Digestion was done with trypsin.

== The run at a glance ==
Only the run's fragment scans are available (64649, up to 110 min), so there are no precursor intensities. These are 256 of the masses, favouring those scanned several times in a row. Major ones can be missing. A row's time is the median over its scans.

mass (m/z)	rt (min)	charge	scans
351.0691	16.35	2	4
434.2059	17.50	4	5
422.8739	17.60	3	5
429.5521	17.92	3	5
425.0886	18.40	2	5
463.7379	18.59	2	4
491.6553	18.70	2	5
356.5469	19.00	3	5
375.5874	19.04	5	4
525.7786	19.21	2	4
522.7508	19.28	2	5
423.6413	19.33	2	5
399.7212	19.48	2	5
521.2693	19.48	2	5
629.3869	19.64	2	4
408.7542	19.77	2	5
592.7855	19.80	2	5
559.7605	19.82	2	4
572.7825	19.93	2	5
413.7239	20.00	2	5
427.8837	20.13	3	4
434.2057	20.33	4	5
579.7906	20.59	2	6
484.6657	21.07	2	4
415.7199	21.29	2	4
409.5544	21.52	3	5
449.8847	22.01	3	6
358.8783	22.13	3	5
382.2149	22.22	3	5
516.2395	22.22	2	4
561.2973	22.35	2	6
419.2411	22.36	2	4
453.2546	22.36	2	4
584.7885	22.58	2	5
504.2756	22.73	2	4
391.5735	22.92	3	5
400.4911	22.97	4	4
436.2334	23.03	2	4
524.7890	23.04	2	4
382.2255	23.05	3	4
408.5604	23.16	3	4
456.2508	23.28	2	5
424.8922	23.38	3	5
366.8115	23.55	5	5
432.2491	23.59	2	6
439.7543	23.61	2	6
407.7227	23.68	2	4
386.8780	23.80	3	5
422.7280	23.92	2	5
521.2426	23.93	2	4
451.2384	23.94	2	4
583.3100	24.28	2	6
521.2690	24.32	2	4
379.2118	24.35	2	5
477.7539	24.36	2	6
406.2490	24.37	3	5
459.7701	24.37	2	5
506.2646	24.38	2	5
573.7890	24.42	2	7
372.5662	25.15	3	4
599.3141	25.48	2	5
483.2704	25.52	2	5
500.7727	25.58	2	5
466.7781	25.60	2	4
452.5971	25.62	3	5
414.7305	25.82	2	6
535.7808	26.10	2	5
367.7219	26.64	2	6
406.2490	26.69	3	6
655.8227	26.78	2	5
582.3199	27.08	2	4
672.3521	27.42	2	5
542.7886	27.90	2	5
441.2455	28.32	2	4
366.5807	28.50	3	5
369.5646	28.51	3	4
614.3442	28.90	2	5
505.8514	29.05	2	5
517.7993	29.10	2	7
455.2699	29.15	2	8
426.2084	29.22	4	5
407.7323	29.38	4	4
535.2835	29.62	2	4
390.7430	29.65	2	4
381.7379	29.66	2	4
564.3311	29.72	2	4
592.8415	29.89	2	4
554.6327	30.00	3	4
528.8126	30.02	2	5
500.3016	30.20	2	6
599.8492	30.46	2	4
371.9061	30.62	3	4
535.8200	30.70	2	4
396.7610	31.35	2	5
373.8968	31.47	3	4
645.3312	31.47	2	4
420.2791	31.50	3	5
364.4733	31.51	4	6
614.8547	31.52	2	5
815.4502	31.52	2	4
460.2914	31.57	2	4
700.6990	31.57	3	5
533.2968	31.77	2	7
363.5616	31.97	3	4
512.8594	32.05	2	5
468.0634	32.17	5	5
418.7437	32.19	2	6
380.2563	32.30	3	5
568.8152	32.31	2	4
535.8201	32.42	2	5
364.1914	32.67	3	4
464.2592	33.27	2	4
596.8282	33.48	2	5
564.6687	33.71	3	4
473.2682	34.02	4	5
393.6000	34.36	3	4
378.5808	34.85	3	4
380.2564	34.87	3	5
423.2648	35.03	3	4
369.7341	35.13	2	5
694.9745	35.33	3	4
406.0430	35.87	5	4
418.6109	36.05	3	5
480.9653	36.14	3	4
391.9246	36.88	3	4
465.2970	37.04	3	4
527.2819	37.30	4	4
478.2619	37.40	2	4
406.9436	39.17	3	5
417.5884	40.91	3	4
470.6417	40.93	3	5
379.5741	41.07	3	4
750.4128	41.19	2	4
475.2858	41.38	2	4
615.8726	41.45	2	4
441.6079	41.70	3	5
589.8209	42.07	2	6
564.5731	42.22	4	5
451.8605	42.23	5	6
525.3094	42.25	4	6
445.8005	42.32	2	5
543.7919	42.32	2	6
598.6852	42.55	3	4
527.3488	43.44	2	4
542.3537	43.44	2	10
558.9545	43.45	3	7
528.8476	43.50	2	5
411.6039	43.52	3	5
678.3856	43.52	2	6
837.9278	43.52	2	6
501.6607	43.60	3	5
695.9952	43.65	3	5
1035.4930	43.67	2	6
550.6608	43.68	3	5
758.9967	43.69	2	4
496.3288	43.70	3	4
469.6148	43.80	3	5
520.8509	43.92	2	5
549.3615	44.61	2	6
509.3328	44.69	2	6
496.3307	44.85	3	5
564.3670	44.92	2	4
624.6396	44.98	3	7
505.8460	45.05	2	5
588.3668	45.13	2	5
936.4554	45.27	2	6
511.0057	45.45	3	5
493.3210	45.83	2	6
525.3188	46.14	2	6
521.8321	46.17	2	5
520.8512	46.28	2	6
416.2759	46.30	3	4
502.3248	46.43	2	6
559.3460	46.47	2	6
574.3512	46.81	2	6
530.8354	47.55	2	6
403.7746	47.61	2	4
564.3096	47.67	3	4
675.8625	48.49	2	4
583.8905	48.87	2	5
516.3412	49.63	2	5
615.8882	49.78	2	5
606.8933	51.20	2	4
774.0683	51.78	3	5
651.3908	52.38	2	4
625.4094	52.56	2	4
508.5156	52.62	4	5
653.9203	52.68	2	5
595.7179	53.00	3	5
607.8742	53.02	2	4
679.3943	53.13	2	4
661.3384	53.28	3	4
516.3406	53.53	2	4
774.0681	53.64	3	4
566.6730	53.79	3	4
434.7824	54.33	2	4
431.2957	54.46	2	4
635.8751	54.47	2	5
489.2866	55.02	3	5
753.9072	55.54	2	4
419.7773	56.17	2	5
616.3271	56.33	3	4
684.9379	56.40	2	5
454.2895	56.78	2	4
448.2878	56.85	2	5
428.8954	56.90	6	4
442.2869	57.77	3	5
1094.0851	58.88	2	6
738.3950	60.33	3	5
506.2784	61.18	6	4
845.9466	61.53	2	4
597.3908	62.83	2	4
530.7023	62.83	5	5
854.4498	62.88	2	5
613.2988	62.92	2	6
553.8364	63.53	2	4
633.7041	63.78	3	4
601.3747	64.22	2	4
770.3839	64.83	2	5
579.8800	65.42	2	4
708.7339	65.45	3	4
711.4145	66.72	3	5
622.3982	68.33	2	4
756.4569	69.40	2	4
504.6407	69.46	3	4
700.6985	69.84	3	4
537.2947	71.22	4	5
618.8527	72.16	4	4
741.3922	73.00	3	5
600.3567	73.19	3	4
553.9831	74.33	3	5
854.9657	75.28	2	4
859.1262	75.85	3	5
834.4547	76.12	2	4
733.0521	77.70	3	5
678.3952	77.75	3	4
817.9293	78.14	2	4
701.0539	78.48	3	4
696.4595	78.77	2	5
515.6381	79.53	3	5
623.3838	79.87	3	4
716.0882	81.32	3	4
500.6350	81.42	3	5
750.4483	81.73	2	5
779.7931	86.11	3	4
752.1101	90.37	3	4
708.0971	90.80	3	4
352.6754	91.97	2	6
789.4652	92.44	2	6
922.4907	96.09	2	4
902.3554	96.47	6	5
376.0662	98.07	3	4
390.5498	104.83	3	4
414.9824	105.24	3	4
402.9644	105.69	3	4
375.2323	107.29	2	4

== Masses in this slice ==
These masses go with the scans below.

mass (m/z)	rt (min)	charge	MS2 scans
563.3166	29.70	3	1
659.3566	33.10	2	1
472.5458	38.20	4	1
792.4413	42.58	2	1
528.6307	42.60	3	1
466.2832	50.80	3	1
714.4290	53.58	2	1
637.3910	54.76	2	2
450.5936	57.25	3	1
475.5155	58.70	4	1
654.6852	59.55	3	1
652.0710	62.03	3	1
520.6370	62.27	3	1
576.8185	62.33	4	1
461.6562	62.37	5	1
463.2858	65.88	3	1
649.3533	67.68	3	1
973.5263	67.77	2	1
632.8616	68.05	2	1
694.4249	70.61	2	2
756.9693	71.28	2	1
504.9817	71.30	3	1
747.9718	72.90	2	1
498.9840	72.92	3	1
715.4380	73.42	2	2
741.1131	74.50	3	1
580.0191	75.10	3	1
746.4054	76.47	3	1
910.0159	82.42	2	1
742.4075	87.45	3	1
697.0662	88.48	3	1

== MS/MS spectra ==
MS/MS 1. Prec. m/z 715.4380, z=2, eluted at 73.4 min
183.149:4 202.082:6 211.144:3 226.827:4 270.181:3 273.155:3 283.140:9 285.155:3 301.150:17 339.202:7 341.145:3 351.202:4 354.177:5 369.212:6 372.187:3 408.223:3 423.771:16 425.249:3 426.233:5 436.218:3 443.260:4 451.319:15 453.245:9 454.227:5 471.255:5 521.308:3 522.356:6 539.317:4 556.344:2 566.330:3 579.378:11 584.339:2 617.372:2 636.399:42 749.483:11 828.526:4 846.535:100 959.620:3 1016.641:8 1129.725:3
Fragment annotation:
| m/z | ion |
|---|---|
| 451.319 | y(1) +K(tmtpro) |
| 522.356 | y(2) +A |
| 579.378 | y(3) +G |
| 636.399 | y(4) +G |
| 749.483 | y(5) +L |
| 846.535 | y(6) +P |
| 423.771 | y(6)++ |
| 959.620 | y(7) +L |
| 1016.641 | y(8) +G |
| 1129.725 | y(9) +L |
| 202.082 | b(2) +NS |
| 301.150 | b(3) +V |
| 471.255 | b(5) +LG |
| 584.339 | b(6) +L |
| 283.140 | b(3)-H2O |
| 453.245 | b(5)-H2O |
| 454.227 | b(5)-NH3 |
| 566.330 | b(6)-H2O |
| 273.155 | a(3) |
| 443.260 | a(5) |
| 556.344 | a(6) |
| 183.149 | int. LP-CO |
| 211.144 | int. LP |
| 270.181 | int. VLG |
Candidates:
1. NSVLGLPLGGAK(tmtpro), very high, 99%

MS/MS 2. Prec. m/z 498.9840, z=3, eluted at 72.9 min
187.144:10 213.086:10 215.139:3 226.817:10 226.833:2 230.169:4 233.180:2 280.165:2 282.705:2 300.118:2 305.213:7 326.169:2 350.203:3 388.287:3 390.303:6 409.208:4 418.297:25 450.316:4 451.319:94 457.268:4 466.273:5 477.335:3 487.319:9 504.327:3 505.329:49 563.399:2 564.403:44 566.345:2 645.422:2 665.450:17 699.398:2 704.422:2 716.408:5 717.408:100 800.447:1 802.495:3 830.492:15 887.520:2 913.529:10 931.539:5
Fragment annotation:
| m/z | ion |
|---|---|
| 451.319 | y(1) +K(tmtpro) |
| 564.403 | y(2) +L |
| 282.705 | y(2)++ |
| 665.450 | y(3) +T |
| 418.297 | b(1) +(tmtpro)-L |
| 505.329 | b(2) +S |
| 717.408 | b(4) +PD |
| 830.492 | b(5) +L |
| 931.539 | b(6) +T |
| 487.319 | b(2)-H2O |
| 699.398 | b(4)-H2O |
| 913.529 | b(6)-H2O |
| 390.303 | a(1) |
| 477.335 | a(2) |
| 802.495 | a(5) |
| 187.144 | int. LT-CO |
| 213.086 | int. PD |
| 215.139 | int. LT |
| 300.118 | int. SPD |
| 326.169 | int. PDL |
| 305.213 | intact tag |
Candidates:
1. (tmtpro)-LSPDLTLK(tmtpro), very high, 99%

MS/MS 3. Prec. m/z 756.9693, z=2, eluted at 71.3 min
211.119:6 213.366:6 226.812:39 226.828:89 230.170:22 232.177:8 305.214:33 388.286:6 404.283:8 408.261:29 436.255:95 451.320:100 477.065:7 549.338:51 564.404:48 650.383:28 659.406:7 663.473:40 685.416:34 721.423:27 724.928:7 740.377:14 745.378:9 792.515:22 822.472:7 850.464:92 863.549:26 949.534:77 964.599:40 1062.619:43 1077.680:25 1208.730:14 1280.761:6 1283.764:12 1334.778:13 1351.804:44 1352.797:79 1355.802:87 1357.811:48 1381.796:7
Fragment annotation:
| m/z | ion |
|---|---|
| 451.320 | y(1) +K(tmtpro) |
| 564.404 | y(2) +I |
| 663.473 | y(3) +V |
| 792.515 | y(4) +E |
| 863.549 | y(5) +A |
| 964.599 | y(6) +T |
| 1077.680 | y(7) +I |
| 436.255 | b(1) +(tmtpro)-M |
| 549.338 | b(2) +I |
| 650.383 | b(3) +T |
| 721.423 | b(4) +A |
| 850.464 | b(5) +E |
| 949.534 | b(6) +V |
| 1062.619 | b(7) +I |
| 408.261 | a(1) |
| 822.472 | a(5) |
| 305.214 | intact tag |
Candidates:
1. (tmtpro)-MITAEVIK(tmtpro), very high, 99%

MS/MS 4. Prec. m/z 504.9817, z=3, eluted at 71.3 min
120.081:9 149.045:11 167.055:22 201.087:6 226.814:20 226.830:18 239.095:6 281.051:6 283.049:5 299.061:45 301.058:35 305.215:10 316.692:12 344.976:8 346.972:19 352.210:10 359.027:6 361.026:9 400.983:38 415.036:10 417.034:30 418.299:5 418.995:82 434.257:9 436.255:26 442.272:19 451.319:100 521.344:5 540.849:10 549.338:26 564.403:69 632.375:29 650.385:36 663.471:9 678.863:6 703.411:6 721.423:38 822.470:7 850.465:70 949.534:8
Same neutral mass as scan 3, at another charge and at about the same time. Recurring here: scan 3's b(2), b(3), b(4), b(5), b(6), y(1), y(2) and y(3).
Fragment annotation:
| m/z | ion |
|---|---|
| 451.319 | y(1) +K(tmtpro) |
| 564.403 | y(2) +I |
| 663.471 | y(3) +V |
| 436.255 | b(1) +(tmtpro)-M |
| 549.338 | b(2) +I |
| 650.385 | b(3) +T |
| 721.423 | b(4) +A |
| 850.465 | b(5) +E |
| 949.534 | b(6) +V |
| 632.375 | b(3)-H2O |
| 703.411 | b(4)-H2O |
| 521.344 | a(2) |
| 822.470 | a(5) |
| 201.087 | int. AE |
| 305.215 | intact tag |
Candidates:
1. (tmtpro)-MITAEVIK(tmtpro), very high, 99%

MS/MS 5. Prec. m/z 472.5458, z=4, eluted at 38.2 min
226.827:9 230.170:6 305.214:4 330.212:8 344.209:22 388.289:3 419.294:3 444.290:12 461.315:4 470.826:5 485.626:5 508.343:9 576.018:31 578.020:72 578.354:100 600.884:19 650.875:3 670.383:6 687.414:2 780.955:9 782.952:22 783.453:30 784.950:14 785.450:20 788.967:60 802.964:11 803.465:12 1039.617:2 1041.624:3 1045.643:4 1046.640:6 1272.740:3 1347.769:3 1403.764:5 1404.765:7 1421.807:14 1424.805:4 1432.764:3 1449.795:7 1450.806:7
Fragment annotation:
| m/z | ion |
|---|---|
| 508.343 | y(2) +GK(tmtpro) |
| 470.826 | y(3)++ +K(tmtpro) |
| 600.884 | y(5)++ +PY |
| 461.315 | b(1) +(tmtpro)-R |
| 687.414 | b(3) +PE |
| 344.209 | b(3)++ |
| 670.383 | b(3)-NH3 |
| 305.214 | intact tag |
Candidates:
1. (tmtpro)-RPEPYK(tmtpro)GK(tmtpro), high, 90%

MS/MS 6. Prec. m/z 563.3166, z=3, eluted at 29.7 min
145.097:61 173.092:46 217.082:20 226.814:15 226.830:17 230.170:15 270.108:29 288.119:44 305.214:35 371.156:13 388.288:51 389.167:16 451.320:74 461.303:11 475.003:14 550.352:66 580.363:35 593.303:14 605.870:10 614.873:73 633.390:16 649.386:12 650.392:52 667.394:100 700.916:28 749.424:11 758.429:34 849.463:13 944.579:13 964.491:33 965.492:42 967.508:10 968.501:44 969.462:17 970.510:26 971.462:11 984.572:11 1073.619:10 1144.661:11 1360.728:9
Fragment annotation:
| m/z | ion |
|---|---|
| 451.320 | y(1) +K(tmtpro) |
| 580.363 | y(2) +E |
| 667.394 | y(3) +S |
| 550.352 | y(4)++ +K(tmtpro) |
| 614.873 | y(5)++ +E |
| 650.392 | y(6)++ +A |
| 700.916 | y(7)++ +T |
| 758.429 | y(8)++ +D |
| 173.092 | b(2) +TA |
| 288.119 | b(3) +D |
| 389.167 | b(4) +T |
| 649.386 | y(3)-H2O |
| 605.870 | y(5)-H2O++ |
| 749.424 | y(8)-H2O++ |
| 270.108 | b(3)-H2O |
| 371.156 | b(4)-H2O |
| 145.097 | a(2) |
| 217.082 | int. DT |
| 633.390 | int. AEK(tmtpro) |
| 305.214 | intact tag |
Candidates:
1. TADTAEK(tmtpro)SEK(tmtpro), very high, 99%

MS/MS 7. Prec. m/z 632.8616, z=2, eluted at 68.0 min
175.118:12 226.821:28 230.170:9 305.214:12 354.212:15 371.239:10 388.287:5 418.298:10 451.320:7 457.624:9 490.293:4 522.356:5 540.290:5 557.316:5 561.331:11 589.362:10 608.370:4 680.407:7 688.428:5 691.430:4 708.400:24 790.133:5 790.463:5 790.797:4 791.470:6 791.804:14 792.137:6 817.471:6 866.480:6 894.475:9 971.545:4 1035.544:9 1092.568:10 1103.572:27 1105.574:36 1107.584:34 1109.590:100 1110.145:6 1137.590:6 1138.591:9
Fragment annotation:
| m/z | ion |
|---|---|
| 175.118 | y(1) +R |
| 371.239 | y(3) +PV |
| 557.316 | y(4) +W |
| 490.293 | b(2) +(tmtpro)-GQ |
| 561.331 | b(3) +A |
| 708.400 | b(4) +F |
| 894.475 | b(5) +W |
| 354.212 | y(3)-NH3 |
| 540.290 | y(4)-NH3 |
| 680.407 | a(4) |
| 866.480 | a(5) |
| 305.214 | intact tag |
Candidates:
1. (tmtpro)-GQAFWPVR, very high, 99%

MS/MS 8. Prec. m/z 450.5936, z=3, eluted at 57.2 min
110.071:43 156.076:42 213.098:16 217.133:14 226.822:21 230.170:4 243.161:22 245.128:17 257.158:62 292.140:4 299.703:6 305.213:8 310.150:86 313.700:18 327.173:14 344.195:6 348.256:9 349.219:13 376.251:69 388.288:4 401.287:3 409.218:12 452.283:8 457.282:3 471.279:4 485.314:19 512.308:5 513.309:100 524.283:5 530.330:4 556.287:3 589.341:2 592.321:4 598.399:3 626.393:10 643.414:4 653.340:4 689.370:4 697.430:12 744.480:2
Fragment annotation:
| m/z | ion |
|---|---|
| 156.076 | y(1) +H |
| 213.098 | y(2) +G |
| 310.150 | y(3) +P |
| 409.218 | y(4) +V |
| 556.287 | y(5) +F |
| 653.340 | y(6) +P |
| 327.173 | y(6)++ |
| 376.251 | b(1) +(tmtpro)-A |
| 513.309 | b(2) +H |
| 257.158 | b(2)++ |
| 626.393 | b(3) +L |
| 313.700 | b(3)++ |
| 697.430 | b(4) +A |
| 349.219 | b(4)++ |
| 471.279 | b(6)++ +PF |
| 292.140 | y(3)-H2O |
| 348.256 | a(1) |
| 485.314 | a(2) |
| 598.399 | a(3) |
| 217.133 | int. PF-CO |
| 245.128 | int. PF |
| 344.195 | int. PFV |
| 110.071 | Imm-H |
| 305.213 | intact tag |
Candidates:
1. (tmtpro)-AHLAPFVPGH, very high, 99%

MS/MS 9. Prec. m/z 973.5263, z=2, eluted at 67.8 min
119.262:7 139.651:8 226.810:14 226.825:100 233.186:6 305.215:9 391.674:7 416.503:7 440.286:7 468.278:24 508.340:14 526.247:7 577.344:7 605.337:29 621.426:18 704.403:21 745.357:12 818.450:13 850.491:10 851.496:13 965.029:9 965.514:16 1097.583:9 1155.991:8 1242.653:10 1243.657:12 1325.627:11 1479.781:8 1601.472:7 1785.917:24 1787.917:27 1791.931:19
Fragment annotation:
| m/z | ion |
|---|---|
| 508.340 | y(2) +GK(tmtpro) |
| 621.426 | y(3) +L |
| 850.491 | y(6) +GGD |
| 1242.653 | y(9) +NFM |
| 468.278 | b(1) +(tmtpro)-Y |
| 605.337 | b(2) +H |
| 704.403 | b(3) +V |
| 818.450 | b(4) +N |
| 965.514 | b(5) +F |
| 1325.627 | b(9) |
| 440.286 | a(1) |
| 577.344 | a(2) |
| 965.029 | p-NH3++ |
| 305.215 | intact tag |
| 1243.657 | y(9) 13C |
Candidates:
1. (tmtpro)-YHVNFMGGDLGK(tmtpro), very high, 99%

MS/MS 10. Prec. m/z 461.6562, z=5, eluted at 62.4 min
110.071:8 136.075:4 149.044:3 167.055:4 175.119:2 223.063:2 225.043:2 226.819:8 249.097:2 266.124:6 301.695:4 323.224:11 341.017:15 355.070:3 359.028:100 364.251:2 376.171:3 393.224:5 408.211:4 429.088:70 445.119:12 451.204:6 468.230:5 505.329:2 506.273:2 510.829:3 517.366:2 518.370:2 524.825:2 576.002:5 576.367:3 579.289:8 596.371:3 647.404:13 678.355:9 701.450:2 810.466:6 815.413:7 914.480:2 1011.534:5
Fragment annotation:
| m/z | ion |
|---|---|
| 175.119 | y(1) +R |
| 393.224 | y(3) +AF |
| 579.289 | y(5) +AD |
| 678.355 | y(6) +V |
| 815.413 | y(7) +H |
| 408.211 | y(7)++ |
| 914.480 | y(8) +V |
| 1011.534 | y(9) +P |
| 506.273 | y(9)++ |
| 110.071 | Imm-H |
Candidates:
1. (tmtpro)-HQQGQPLSLPVHVADAFR, high, 90%

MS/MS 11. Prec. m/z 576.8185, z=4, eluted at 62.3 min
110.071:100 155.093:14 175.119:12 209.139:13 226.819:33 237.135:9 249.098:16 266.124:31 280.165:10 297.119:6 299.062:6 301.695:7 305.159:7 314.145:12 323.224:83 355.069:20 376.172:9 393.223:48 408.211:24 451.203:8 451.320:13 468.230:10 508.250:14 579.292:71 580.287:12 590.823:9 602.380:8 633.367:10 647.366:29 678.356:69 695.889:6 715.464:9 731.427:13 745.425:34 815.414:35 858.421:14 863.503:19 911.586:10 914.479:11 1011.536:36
The same neutral mass as scan 10, at another charge and at about the same time. Shared peaks include scan 10's y(1), y(3), y(5), y(6), y(7), y(7)++, y(8) and y(9).
Fragment annotation:
| m/z | ion |
|---|---|
| 175.119 | y(1) +R |
| 393.223 | y(3) +AF |
| 508.250 | y(4) +D |
| 579.292 | y(5) +A |
| 678.356 | y(6) +V |
| 815.414 | y(7) +H |
| 408.211 | y(7)++ |
| 914.479 | y(8) +V |
| 1011.536 | y(9) +P |
| 590.823 | b(8)++ |
| 647.366 | b(9)++ +L |
| 695.889 | b(10)++ +P |
| 745.425 | b(11)++ +V |
| 305.159 | y(2)-NH3 |
| 209.139 | int. VH-CO |
| 237.135 | int. VH |
| 314.145 | int. QQG |
| 110.071 | Imm-H |
Candidates:
1. (tmtpro)-HQQGQPLSLPVHVADAFR, very high, 99%

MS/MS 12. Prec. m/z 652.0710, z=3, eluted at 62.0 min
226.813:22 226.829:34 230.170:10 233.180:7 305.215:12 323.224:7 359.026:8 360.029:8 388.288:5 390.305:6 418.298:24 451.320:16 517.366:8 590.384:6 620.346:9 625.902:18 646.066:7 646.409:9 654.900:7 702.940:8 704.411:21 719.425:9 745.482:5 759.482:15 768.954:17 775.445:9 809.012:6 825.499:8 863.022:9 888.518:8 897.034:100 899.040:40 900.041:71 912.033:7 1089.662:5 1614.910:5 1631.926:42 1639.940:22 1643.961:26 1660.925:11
Fragment annotation:
| m/z | ion |
|---|---|
| 704.411 | y(6) |
| 775.445 | y(7) +A |
| 654.900 | y(9)++ +TK(tmtpro) |
| 719.425 | y(10)++ +E |
| 768.954 | y(11)++ +V |
| 418.298 | b(1) +(tmtpro)-I |
| 517.366 | b(2) +V |
| 646.409 | b(3) +E |
| 590.384 | b(5)++ +TK(tmtpro) |
| 625.902 | b(6)++ +A |
| 702.940 | b(8)++ +PG |
| 759.482 | b(9)++ +I |
| 809.012 | b(10)++ +V |
| 390.305 | a(1) |
| 646.066 | p-H2O+++ |
| 305.215 | intact tag |
Candidates:
1. (tmtpro)-IVETK(tmtpro)APGIVYR, very high, 99%

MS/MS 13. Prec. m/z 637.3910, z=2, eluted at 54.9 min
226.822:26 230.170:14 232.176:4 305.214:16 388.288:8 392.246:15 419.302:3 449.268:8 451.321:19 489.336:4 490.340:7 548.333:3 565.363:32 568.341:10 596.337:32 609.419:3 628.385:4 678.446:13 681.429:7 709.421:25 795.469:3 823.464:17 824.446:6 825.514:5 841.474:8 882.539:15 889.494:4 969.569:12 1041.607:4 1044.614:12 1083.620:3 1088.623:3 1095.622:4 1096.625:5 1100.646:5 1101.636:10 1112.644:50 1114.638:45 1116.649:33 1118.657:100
Fragment annotation: no assignments
Candidates: none found

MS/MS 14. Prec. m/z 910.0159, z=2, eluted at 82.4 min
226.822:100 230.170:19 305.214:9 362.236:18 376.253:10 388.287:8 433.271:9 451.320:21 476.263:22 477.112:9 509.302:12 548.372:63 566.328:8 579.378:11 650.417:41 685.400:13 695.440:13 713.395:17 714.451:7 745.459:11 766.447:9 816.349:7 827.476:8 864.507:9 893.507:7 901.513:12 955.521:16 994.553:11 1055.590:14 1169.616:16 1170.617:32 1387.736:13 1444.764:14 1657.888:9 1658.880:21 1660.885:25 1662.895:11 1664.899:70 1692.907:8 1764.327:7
Fragment annotation:
| m/z | ion |
|---|---|
| 451.320 | y(1) +K(tmtpro) |
| 579.378 | y(2) +Q |
| 650.417 | y(3) +A |
| 864.507 | y(5) +VD |
| 362.236 | b(1) +(tmtpro)-G |
| 509.302 | b(2) +F |
| 566.328 | b(3) +G |
| 713.395 | b(4) +F |
| 955.521 | b(6) +LE |
| 1169.616 | b(8) +VD |
| 685.400 | a(4) |
| 305.214 | intact tag |
Candidates:
1. (tmtpro)-GFGFLEVDAQK(tmtpro), very high, 99%

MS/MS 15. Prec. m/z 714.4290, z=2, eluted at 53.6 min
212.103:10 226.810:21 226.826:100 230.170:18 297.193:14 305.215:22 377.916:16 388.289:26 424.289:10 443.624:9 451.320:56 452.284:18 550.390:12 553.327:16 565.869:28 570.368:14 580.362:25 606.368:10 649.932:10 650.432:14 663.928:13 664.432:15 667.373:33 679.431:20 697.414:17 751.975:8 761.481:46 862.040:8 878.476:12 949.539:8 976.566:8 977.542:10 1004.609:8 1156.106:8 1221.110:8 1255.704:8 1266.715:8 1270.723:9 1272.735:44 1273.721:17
Fragment annotation:
| m/z | ion |
|---|---|
| 451.320 | y(1) +K(tmtpro) |
| 550.390 | y(2) +V |
| 664.432 | y(3) +N |
| 761.481 | y(4) +P |
| 976.566 | y(6) +TN |
| 452.284 | b(1) +(tmtpro)-F |
| 553.327 | b(2) +T |
| 667.373 | b(3) +N |
| 878.476 | b(5) +PN |
| 977.542 | b(6) +V |
| 424.289 | a(1) |
| 949.539 | a(6) |
| 305.215 | intact tag |
Candidates:
1. (tmtpro)-FTNPNVK(tmtpro), very high, 99%

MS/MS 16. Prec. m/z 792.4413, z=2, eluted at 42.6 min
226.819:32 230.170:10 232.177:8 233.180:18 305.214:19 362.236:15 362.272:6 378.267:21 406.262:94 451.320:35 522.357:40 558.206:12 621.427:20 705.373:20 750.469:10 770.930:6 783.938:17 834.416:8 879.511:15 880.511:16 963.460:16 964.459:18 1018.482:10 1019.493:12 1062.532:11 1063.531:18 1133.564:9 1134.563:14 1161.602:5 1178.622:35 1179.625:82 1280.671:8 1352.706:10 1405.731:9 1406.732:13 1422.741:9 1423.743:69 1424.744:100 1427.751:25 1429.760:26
Fragment annotation:
| m/z | ion |
|---|---|
| 451.320 | y(1) +K(tmtpro) |
| 522.357 | y(2) +A |
| 621.427 | y(3) +V |
| 750.469 | y(4) +E |
| 879.511 | y(5) +E |
| 1178.622 | y(8) +PSD |
| 406.262 | b(1) +(tmtpro)-T |
| 705.373 | b(4) +PSD |
| 834.416 | b(5) +E |
| 963.460 | b(6) +E |
| 1062.532 | b(7) +V |
| 1133.564 | b(8) +A |
| 1161.602 | y(8)-NH3 |
| 378.267 | a(1) |
| 558.206 | int. PSDEE |
| 305.214 | intact tag |
| 880.511 | y(5) 13C |
| 964.459 | b(6) 13C |
Candidates:
1. (tmtpro)-TPSDEEVAK(tmtpro), very high, 99%

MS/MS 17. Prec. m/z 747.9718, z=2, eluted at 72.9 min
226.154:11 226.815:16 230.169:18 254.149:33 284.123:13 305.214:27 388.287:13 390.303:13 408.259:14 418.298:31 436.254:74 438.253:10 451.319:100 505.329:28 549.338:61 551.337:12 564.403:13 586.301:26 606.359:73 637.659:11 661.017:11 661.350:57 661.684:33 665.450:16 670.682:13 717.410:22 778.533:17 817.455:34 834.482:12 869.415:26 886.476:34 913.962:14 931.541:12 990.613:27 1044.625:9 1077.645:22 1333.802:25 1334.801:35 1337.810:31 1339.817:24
Same neutral mass as scan 2, in a different charge state and at about the same time. Recurring here: that scan's b(1), b(2), b(4), b(6), y(1), y(2) and y(3).
Fragment annotation:
| m/z | ion |
|---|---|
| 451.319 | y(1) +K(tmtpro) |
| 564.403 | y(2) +L |
| 665.450 | y(3) +T |
| 778.533 | y(4) +L |
| 990.613 | y(6) +PD |
| 1077.645 | y(7) +S |
| 418.298 | b(1) +(tmtpro)-L |
| 505.329 | b(2) +S |
| 717.410 | b(4) +PD |
| 931.541 | b(6) +LT |
| 1044.625 | b(7) +L |
| 390.303 | a(1) |
| 305.214 | intact tag |
Candidates:
1. (tmtpro)-LSPDLTLK(tmtpro), very high, 99%

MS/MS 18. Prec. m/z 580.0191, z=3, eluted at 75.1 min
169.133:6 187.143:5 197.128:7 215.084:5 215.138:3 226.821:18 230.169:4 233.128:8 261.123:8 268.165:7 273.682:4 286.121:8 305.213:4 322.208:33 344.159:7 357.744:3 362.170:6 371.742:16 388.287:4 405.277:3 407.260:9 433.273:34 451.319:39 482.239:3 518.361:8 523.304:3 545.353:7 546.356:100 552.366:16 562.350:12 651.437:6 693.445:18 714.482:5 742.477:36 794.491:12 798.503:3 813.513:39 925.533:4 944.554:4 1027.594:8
Fragment annotation:
| m/z | ion |
|---|---|
| 451.319 | y(1) +K(tmtpro) |
| 693.445 | y(3) +LE |
| 794.491 | y(4) +T |
| 925.533 | y(5) +M |
| 433.273 | b(1) +(tmtpro)-Q |
| 546.356 | b(2) +I |
| 742.477 | b(4) +PV |
| 813.513 | b(5) +A |
| 944.554 | b(6) +M |
| 562.350 | y(2)-H2O |
| 1027.594 | b(7)-H2O |
| 405.277 | a(1) |
| 518.361 | a(2) |
| 714.482 | a(4) |
| 169.133 | int. PV-CO |
| 187.143 | int. TL-CO |
| 197.128 | int. PV |
| 215.138 | int. TL |
| 268.165 | int. PVA |
| 305.213 | intact tag |
Candidates:
1. (tmtpro)-QIPVAMTLEK(tmtpro), very high, 99%

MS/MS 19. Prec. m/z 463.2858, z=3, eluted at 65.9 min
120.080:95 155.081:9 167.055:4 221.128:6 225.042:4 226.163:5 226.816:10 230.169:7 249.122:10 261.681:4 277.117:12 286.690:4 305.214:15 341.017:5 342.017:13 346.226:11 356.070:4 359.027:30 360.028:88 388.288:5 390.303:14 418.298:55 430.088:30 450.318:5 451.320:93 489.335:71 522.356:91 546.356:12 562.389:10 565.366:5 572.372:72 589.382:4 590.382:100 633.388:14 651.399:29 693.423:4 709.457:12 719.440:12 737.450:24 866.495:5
Fragment annotation:
| m/z | ion |
|---|---|
| 451.320 | y(1) +K(tmtpro) |
| 226.163 | y(1)++ |
| 522.356 | y(2) +A |
| 261.681 | y(2)++ |
| 651.399 | y(3) +E |
| 418.298 | b(1) +(tmtpro)-L |
| 489.335 | b(2) +A |
| 590.382 | b(3) +T |
| 737.450 | b(4) +F |
| 866.495 | b(5) +E |
| 633.388 | y(3)-H2O |
| 572.372 | b(3)-H2O |
| 719.440 | b(4)-H2O |
| 390.303 | a(1) |
| 562.389 | a(3) |
| 709.457 | a(4) |
| 221.128 | int. TF-CO |
| 249.122 | int. TF |
| 277.117 | int. FE |
| 120.080 | Imm-F |
| 305.214 | intact tag |
Candidates:
1. (tmtpro)-LATFEAK(tmtpro), very high, 99%

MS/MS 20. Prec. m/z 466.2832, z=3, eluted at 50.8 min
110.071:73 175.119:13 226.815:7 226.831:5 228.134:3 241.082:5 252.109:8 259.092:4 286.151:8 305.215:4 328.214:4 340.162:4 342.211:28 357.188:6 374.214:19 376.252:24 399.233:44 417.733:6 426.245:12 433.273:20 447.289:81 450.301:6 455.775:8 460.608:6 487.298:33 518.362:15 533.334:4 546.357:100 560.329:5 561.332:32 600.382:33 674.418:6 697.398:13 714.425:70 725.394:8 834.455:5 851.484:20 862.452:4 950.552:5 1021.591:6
Fragment annotation:
| m/z | ion |
|---|---|
| 175.119 | y(1) +R |
| 374.214 | y(3) +AQ |
| 487.298 | y(4) +L |
| 600.382 | y(5) +L |
| 714.425 | y(6) +N |
| 851.484 | y(7) +H |
| 426.245 | y(7)++ |
| 950.552 | y(8) +V |
| 1021.591 | y(9) +A |
| 376.252 | b(1) +(tmtpro)-A |
| 447.289 | b(2) +A |
| 546.357 | b(3) +V |
| 342.211 | b(4)++ +H |
| 399.233 | b(5)++ +N |
| 455.775 | b(6)++ +L |
| 286.151 | y(2)-NH3 |
| 357.188 | y(3)-NH3 |
| 697.398 | y(6)-NH3 |
| 834.455 | y(7)-NH3 |
| 417.733 | y(7)-NH3++ |
| 518.362 | a(3) |
| 460.608 | p-NH3+++ |
| 228.134 | int. NL |
| 252.109 | int. HN |
| 110.071 | Imm-H |
| 305.215 | intact tag |
Candidates:
1. (tmtpro)-AAVHNLLAQR, very high, 99%

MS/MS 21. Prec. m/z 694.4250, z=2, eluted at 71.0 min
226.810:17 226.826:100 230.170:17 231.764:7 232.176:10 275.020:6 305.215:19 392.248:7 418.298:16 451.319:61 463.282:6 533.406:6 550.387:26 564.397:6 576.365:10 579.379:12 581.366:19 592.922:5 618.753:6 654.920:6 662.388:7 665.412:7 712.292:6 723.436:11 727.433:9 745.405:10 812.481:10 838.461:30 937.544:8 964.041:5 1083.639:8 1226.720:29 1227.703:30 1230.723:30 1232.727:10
Fragment annotation:
| m/z | ion |
|---|---|
| 451.319 | y(1) +K(tmtpro) |
| 550.387 | y(2) +V |
| 665.412 | y(3) +D |
| 812.481 | y(4) +F |
| 392.248 | b(1) +(tmtpro)-S |
| 463.282 | b(2) +A |
| 576.365 | b(3) +L |
| 723.436 | b(4) +F |
| 838.461 | b(5) +D |
| 305.215 | intact tag |
Candidates:
1. (tmtpro)-SALFDVK(tmtpro), very high, 99%

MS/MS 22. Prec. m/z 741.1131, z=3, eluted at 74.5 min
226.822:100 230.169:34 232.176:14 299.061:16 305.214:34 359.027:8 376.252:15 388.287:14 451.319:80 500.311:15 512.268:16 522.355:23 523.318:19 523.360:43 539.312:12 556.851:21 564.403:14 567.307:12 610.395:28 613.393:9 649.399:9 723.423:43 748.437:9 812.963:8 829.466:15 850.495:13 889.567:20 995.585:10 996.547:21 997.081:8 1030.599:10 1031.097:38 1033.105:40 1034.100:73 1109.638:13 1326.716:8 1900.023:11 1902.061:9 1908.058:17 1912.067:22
Fragment annotation:
| m/z | ion |
|---|---|
| 451.319 | y(1) +K(tmtpro) |
| 564.403 | y(2) +I |
| 996.547 | y(6) |
| 1109.638 | y(7) +I |
| 567.307 | b(2) +(tmtpro)-FD |
| 500.311 | b(3)++ +K(tmtpro) |
| 556.851 | b(4)++ +I |
| 613.393 | b(5)++ +I |
| 829.466 | b(9)++ |
| 539.312 | a(2) |
| 305.214 | intact tag |
Candidates:
1. (tmtpro)-FDK(tmtpro)IISSEEIK(tmtpro), very high, 99%

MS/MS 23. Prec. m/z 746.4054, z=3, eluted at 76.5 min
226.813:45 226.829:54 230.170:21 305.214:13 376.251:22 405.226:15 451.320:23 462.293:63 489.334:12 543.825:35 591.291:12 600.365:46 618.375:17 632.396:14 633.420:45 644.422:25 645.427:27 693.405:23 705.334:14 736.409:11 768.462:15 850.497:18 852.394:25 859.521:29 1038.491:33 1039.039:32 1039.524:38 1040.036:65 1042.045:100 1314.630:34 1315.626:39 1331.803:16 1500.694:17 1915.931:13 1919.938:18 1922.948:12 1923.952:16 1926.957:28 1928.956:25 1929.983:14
Fragment annotation:
| m/z | ion |
|---|---|
| 405.226 | y(3) +MVR |
| 591.291 | y(5) +GE |
| 705.334 | y(6) +N |
| 852.394 | y(7) +F |
| 1038.491 | y(8) +W |
| 1314.630 | y(10) +YI |
| 1500.694 | y(12) +AD |
| 462.293 | b(3)++ +(tmtpro)-K(tmtpro)AD |
| 543.825 | b(4)++ +Y |
| 600.365 | b(5)++ +I |
| 693.405 | b(6)++ +W |
| 305.214 | intact tag |
| 1315.626 | y(10) 13C |
Candidates:
1. (tmtpro)-K(tmtpro)ADYIWFNGEMVR, very high, 99%

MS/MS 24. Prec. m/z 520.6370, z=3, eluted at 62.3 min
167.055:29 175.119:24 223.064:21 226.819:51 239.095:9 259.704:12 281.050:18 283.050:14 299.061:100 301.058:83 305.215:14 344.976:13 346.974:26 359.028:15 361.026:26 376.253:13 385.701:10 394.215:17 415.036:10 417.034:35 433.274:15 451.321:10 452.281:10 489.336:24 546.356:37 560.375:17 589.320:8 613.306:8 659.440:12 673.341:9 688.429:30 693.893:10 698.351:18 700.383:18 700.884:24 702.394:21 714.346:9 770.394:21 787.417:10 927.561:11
Fragment annotation:
| m/z | ion |
|---|---|
| 175.119 | y(1) +R |
| 787.417 | y(6) |
| 394.215 | y(6)++ |
| 376.253 | b(1) +(tmtpro)-A |
| 433.274 | b(2) +G |
| 546.356 | b(3) +L |
| 659.440 | b(4) +L |
| 673.341 | y(5)-NH3 |
| 770.394 | y(6)-NH3 |
| 385.701 | y(6)-NH3++ |
| 305.215 | intact tag |
Candidates:
1. (tmtpro)-AGLLNPPFRDR, high, 90%

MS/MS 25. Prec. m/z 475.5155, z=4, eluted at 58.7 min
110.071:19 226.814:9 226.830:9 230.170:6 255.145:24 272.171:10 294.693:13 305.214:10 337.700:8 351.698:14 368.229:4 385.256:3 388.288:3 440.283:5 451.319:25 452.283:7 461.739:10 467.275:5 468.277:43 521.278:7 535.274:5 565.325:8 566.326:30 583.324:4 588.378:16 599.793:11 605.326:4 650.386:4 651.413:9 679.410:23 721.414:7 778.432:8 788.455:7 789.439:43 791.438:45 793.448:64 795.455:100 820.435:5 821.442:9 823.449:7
Fragment annotation:
| m/z | ion |
|---|---|
| 451.319 | y(1) +K(tmtpro) |
| 588.378 | y(2) +H |
| 294.693 | y(2)++ |
| 468.277 | b(1) +(tmtpro)-Y |
| 565.325 | b(2) +P |
| 351.698 | b(3)++ +H |
| 461.739 | b(5)++ +YG |
| 535.274 | b(6)++ +F |
| 599.793 | b(7)++ +E |
| 440.283 | a(1) |
| 110.071 | Imm-H |
| 305.214 | intact tag |
Candidates:
1. (tmtpro)-YPHYGFEIHK(tmtpro), very high, 99%

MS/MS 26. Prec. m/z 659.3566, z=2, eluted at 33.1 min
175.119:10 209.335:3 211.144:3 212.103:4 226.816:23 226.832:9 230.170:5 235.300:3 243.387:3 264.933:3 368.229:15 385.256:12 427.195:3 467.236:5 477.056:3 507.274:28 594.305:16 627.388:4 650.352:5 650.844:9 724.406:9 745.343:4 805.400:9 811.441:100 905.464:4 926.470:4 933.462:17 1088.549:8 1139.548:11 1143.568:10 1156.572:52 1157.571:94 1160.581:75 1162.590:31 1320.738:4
Fragment annotation:
| m/z | ion |
|---|---|
| 175.119 | y(1) +R |
| 385.256 | y(3) +PL |
| 724.406 | y(6) +PNQ |
| 811.441 | y(7) +S |
| 926.470 | y(8) +D |
| 507.274 | b(2) +(tmtpro)-SD |
| 594.305 | b(3) +S |
| 805.400 | b(5) +PN |
| 933.462 | b(6) +Q |
| 368.229 | y(3)-NH3 |
| 905.464 | a(6) |
| 650.352 | p-H2O++ |
| 650.844 | p-NH3++ |
| 427.195 | int. SPNQ |
Candidates:
1. (tmtpro)-SDSPNQPLR, very high, 99%

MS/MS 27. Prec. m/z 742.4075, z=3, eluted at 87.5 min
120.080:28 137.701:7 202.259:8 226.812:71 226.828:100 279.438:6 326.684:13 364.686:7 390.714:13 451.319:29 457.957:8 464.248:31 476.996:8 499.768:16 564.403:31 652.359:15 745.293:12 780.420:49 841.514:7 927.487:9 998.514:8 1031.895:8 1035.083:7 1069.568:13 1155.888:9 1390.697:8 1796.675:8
Fragment annotation:
| m/z | ion |
|---|---|
| 451.319 | y(1) +K(tmtpro) |
| 564.403 | y(2) +L |
| 841.514 | y(4) +NY |
| 652.359 | b(3) +(tmtpro)-FAE |
| 780.420 | b(4) +Q |
| 927.487 | b(5) +F |
| 1069.568 | b(7) +AA |
| 120.080 | Imm-F |
Candidates:
1. (tmtpro)-FAEQFAALSDNYLK(tmtpro), very high, 99%

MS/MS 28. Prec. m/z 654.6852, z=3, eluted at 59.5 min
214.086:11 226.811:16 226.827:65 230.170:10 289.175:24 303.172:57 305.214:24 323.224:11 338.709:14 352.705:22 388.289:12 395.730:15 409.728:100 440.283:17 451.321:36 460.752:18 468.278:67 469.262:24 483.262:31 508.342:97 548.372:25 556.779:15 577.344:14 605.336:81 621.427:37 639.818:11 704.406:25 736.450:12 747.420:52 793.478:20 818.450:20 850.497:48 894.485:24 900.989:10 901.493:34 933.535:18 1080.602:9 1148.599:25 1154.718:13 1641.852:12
Relative to scan 9, this peptide measures about 16.00 Da heavier. The peaks in common include that scan's b(1), b(2), b(3), b(4), y(2), y(3) and y(6).
Fragment annotation:
| m/z | ion |
|---|---|
| 451.321 | y(1) +K(tmtpro) |
| 508.342 | y(2) +G |
| 621.427 | y(3) +L |
| 736.450 | y(4) +D |
| 793.478 | y(5) +G |
| 850.497 | y(6) +G |
| 468.278 | b(1) +(tmtpro)-Y |
| 605.336 | b(2) +H |
| 303.172 | b(2)++ |
| 704.406 | b(3) +V |
| 352.705 | b(3)++ |
| 818.450 | b(4) +N |
| 409.728 | b(4)++ |
| 483.262 | b(5)++ +F |
| 556.779 | b(6)++ +M(ox) |
| 933.535 | y(7)-CH4SO |
| 1080.602 | y(8)-CH4SO |
| 440.283 | a(1) |
| 577.344 | a(2) |
| 305.214 | intact tag |
Candidates:
1. (tmtpro)-YHVNFM(ox)GGDLGK(tmtpro), very high, 99%

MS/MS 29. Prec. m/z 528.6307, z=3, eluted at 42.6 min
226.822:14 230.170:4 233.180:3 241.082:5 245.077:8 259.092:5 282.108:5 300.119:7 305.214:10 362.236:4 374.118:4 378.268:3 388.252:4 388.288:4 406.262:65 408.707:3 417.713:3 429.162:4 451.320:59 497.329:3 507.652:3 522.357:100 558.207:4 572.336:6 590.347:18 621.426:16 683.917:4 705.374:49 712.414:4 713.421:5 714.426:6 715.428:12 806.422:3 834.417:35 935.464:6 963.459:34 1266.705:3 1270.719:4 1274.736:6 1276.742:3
The same neutral mass as scan 16, at another charge and at about the same time. The peaks in common include scan 16's b(1), b(4), b(5), b(6), y(1), y(2) and y(3).
Fragment annotation:
| m/z | ion |
|---|---|
| 451.320 | y(1) +K(tmtpro) |
| 522.357 | y(2) +A |
| 621.426 | y(3) +V |
| 406.262 | b(1) +(tmtpro)-T |
| 590.347 | b(3) +PS |
| 705.374 | b(4) +D |
| 834.417 | b(5) +E |
| 963.459 | b(6) +E |
| 572.336 | b(3)-H2O |
| 378.268 | a(1) |
| 806.422 | a(5) |
| 935.464 | a(6) |
| 241.082 | int. EE-H2O |
| 245.077 | int. DE |
| 259.092 | int. EE |
| 282.108 | int. PSD-H2O |
| 300.119 | int. PSD |
| 374.118 | int. DEE |
| 429.162 | int. PSDE |
| 558.207 | int. PSDEE |
| 305.214 | intact tag |
Candidates:
1. (tmtpro)-TPSDEEVAK(tmtpro), very high, 99%

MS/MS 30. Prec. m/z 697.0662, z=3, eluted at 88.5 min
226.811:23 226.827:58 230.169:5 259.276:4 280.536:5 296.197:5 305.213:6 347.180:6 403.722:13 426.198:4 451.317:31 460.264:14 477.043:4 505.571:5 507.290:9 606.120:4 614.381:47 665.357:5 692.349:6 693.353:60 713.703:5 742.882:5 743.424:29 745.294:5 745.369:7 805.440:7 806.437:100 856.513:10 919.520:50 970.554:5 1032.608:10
Fragment annotation:
| m/z | ion |
|---|---|
| 451.317 | y(1) +K(tmtpro) |
| 614.381 | y(2) +Y |
| 743.424 | y(3) +E |
| 856.513 | y(4) +L |
| 970.554 | y(5) +N |
| 507.290 | b(2) +(tmtpro)-AM |
| 693.353 | b(4) +GE |
| 806.437 | b(5) +L |
| 919.520 | b(6) +L |
| 1032.608 | b(7) +L |
| 665.357 | a(4) |
| 305.213 | intact tag |
Candidates:
1. (tmtpro)-AMGELLLSNLEYK(tmtpro), very high, 99%

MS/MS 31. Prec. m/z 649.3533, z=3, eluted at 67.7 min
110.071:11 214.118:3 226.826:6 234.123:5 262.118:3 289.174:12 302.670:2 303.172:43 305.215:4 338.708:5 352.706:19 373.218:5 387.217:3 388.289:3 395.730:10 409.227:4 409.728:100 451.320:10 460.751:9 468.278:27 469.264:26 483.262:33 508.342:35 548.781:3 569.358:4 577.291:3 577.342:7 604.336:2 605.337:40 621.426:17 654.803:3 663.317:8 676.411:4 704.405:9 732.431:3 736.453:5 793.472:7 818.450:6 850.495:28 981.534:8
Same neutral mass as scan 9, at another charge and at about the same time. Shared peaks include scan 9's b(1), b(2), b(3), b(4), y(2), y(3) and y(6).
Fragment annotation:
| m/z | ion |
|---|---|
| 451.320 | y(1) +K(tmtpro) |
| 508.342 | y(2) +G |
| 621.426 | y(3) +L |
| 736.453 | y(4) +D |
| 793.472 | y(5) +G |
| 850.495 | y(6) +G |
| 981.534 | y(7) +M |
| 468.278 | b(1) +(tmtpro)-Y |
| 605.337 | b(2) +H |
| 303.172 | b(2)++ |
| 704.405 | b(3) +V |
| 352.706 | b(3)++ |
| 818.450 | b(4) +N |
| 409.728 | b(4)++ |
| 483.262 | b(5)++ +F |
| 548.781 | b(6)++ +M |
| 577.291 | b(7)++ +G |
| 663.317 | b(9)++ +GD |
| 654.803 | b(9)-NH3++ |
| 577.342 | a(2) |
| 676.411 | a(3) |
| 214.118 | int. VN |
| 234.123 | int. NF-CO |
| 262.118 | int. NF |
| 110.071 | Imm-H |
| 305.215 | intact tag |
Candidates:
1. (tmtpro)-YHVNFMGGDLGK(tmtpro), very high, 99%

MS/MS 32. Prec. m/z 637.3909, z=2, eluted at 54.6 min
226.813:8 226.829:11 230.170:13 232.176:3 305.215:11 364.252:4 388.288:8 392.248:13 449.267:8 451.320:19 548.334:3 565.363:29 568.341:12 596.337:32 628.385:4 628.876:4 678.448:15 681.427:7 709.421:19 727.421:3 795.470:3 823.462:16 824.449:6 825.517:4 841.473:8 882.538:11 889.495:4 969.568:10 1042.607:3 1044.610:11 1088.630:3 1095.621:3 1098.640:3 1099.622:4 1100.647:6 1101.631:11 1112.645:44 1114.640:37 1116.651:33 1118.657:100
Fragment annotation: no assignments
Candidates: unidentified

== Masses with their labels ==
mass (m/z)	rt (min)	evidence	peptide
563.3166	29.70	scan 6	TADTAEK(tmtpro)SEK(tmtpro)
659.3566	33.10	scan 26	(tmtpro)-SDSPNQPLR
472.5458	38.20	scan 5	(tmtpro)-RPEPYK(tmtpro)GK(tmtpro)
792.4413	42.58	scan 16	(tmtpro)-TPSDEEVAK(tmtpro)
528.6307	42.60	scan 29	(tmtpro)-TPSDEEVAK(tmtpro)
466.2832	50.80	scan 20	(tmtpro)-AAVHNLLAQR
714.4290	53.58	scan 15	(tmtpro)-FTNPNVK(tmtpro)
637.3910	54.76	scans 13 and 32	unlabelled
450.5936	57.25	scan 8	(tmtpro)-AHLAPFVPGH
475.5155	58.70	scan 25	(tmtpro)-YPHYGFEIHK(tmtpro)
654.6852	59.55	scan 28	(tmtpro)-YHVNFM(ox)GGDLGK(tmtpro)
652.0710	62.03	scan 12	(tmtpro)-IVETK(tmtpro)APGIVYR
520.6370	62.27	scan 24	(tmtpro)-AGLLNPPFRDR
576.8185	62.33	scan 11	(tmtpro)-HQQGQPLSLPVHVADAFR
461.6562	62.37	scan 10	(tmtpro)-HQQGQPLSLPVHVADAFR
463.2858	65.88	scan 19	(tmtpro)-LATFEAK(tmtpro)
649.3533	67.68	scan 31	(tmtpro)-YHVNFMGGDLGK(tmtpro)
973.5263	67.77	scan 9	(tmtpro)-YHVNFMGGDLGK(tmtpro)
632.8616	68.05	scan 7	(tmtpro)-GQAFWPVR
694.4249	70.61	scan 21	(tmtpro)-SALFDVK(tmtpro)
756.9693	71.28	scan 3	(tmtpro)-MITAEVIK(tmtpro)
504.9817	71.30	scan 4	(tmtpro)-MITAEVIK(tmtpro)
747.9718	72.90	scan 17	(tmtpro)-LSPDLTLK(tmtpro)
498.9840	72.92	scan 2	(tmtpro)-LSPDLTLK(tmtpro)
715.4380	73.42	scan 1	NSVLGLPLGGAK(tmtpro)
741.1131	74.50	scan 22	(tmtpro)-FDK(tmtpro)IISSEEIK(tmtpro)
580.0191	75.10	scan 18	(tmtpro)-QIPVAMTLEK(tmtpro)
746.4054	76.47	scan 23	(tmtpro)-K(tmtpro)ADYIWFNGEMVR
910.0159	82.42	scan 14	(tmtpro)-GFGFLEVDAQK(tmtpro)
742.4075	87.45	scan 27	(tmtpro)-FAEQFAALSDNYLK(tmtpro)
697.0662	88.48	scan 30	(tmtpro)-AMGELLLSNLEYK(tmtpro)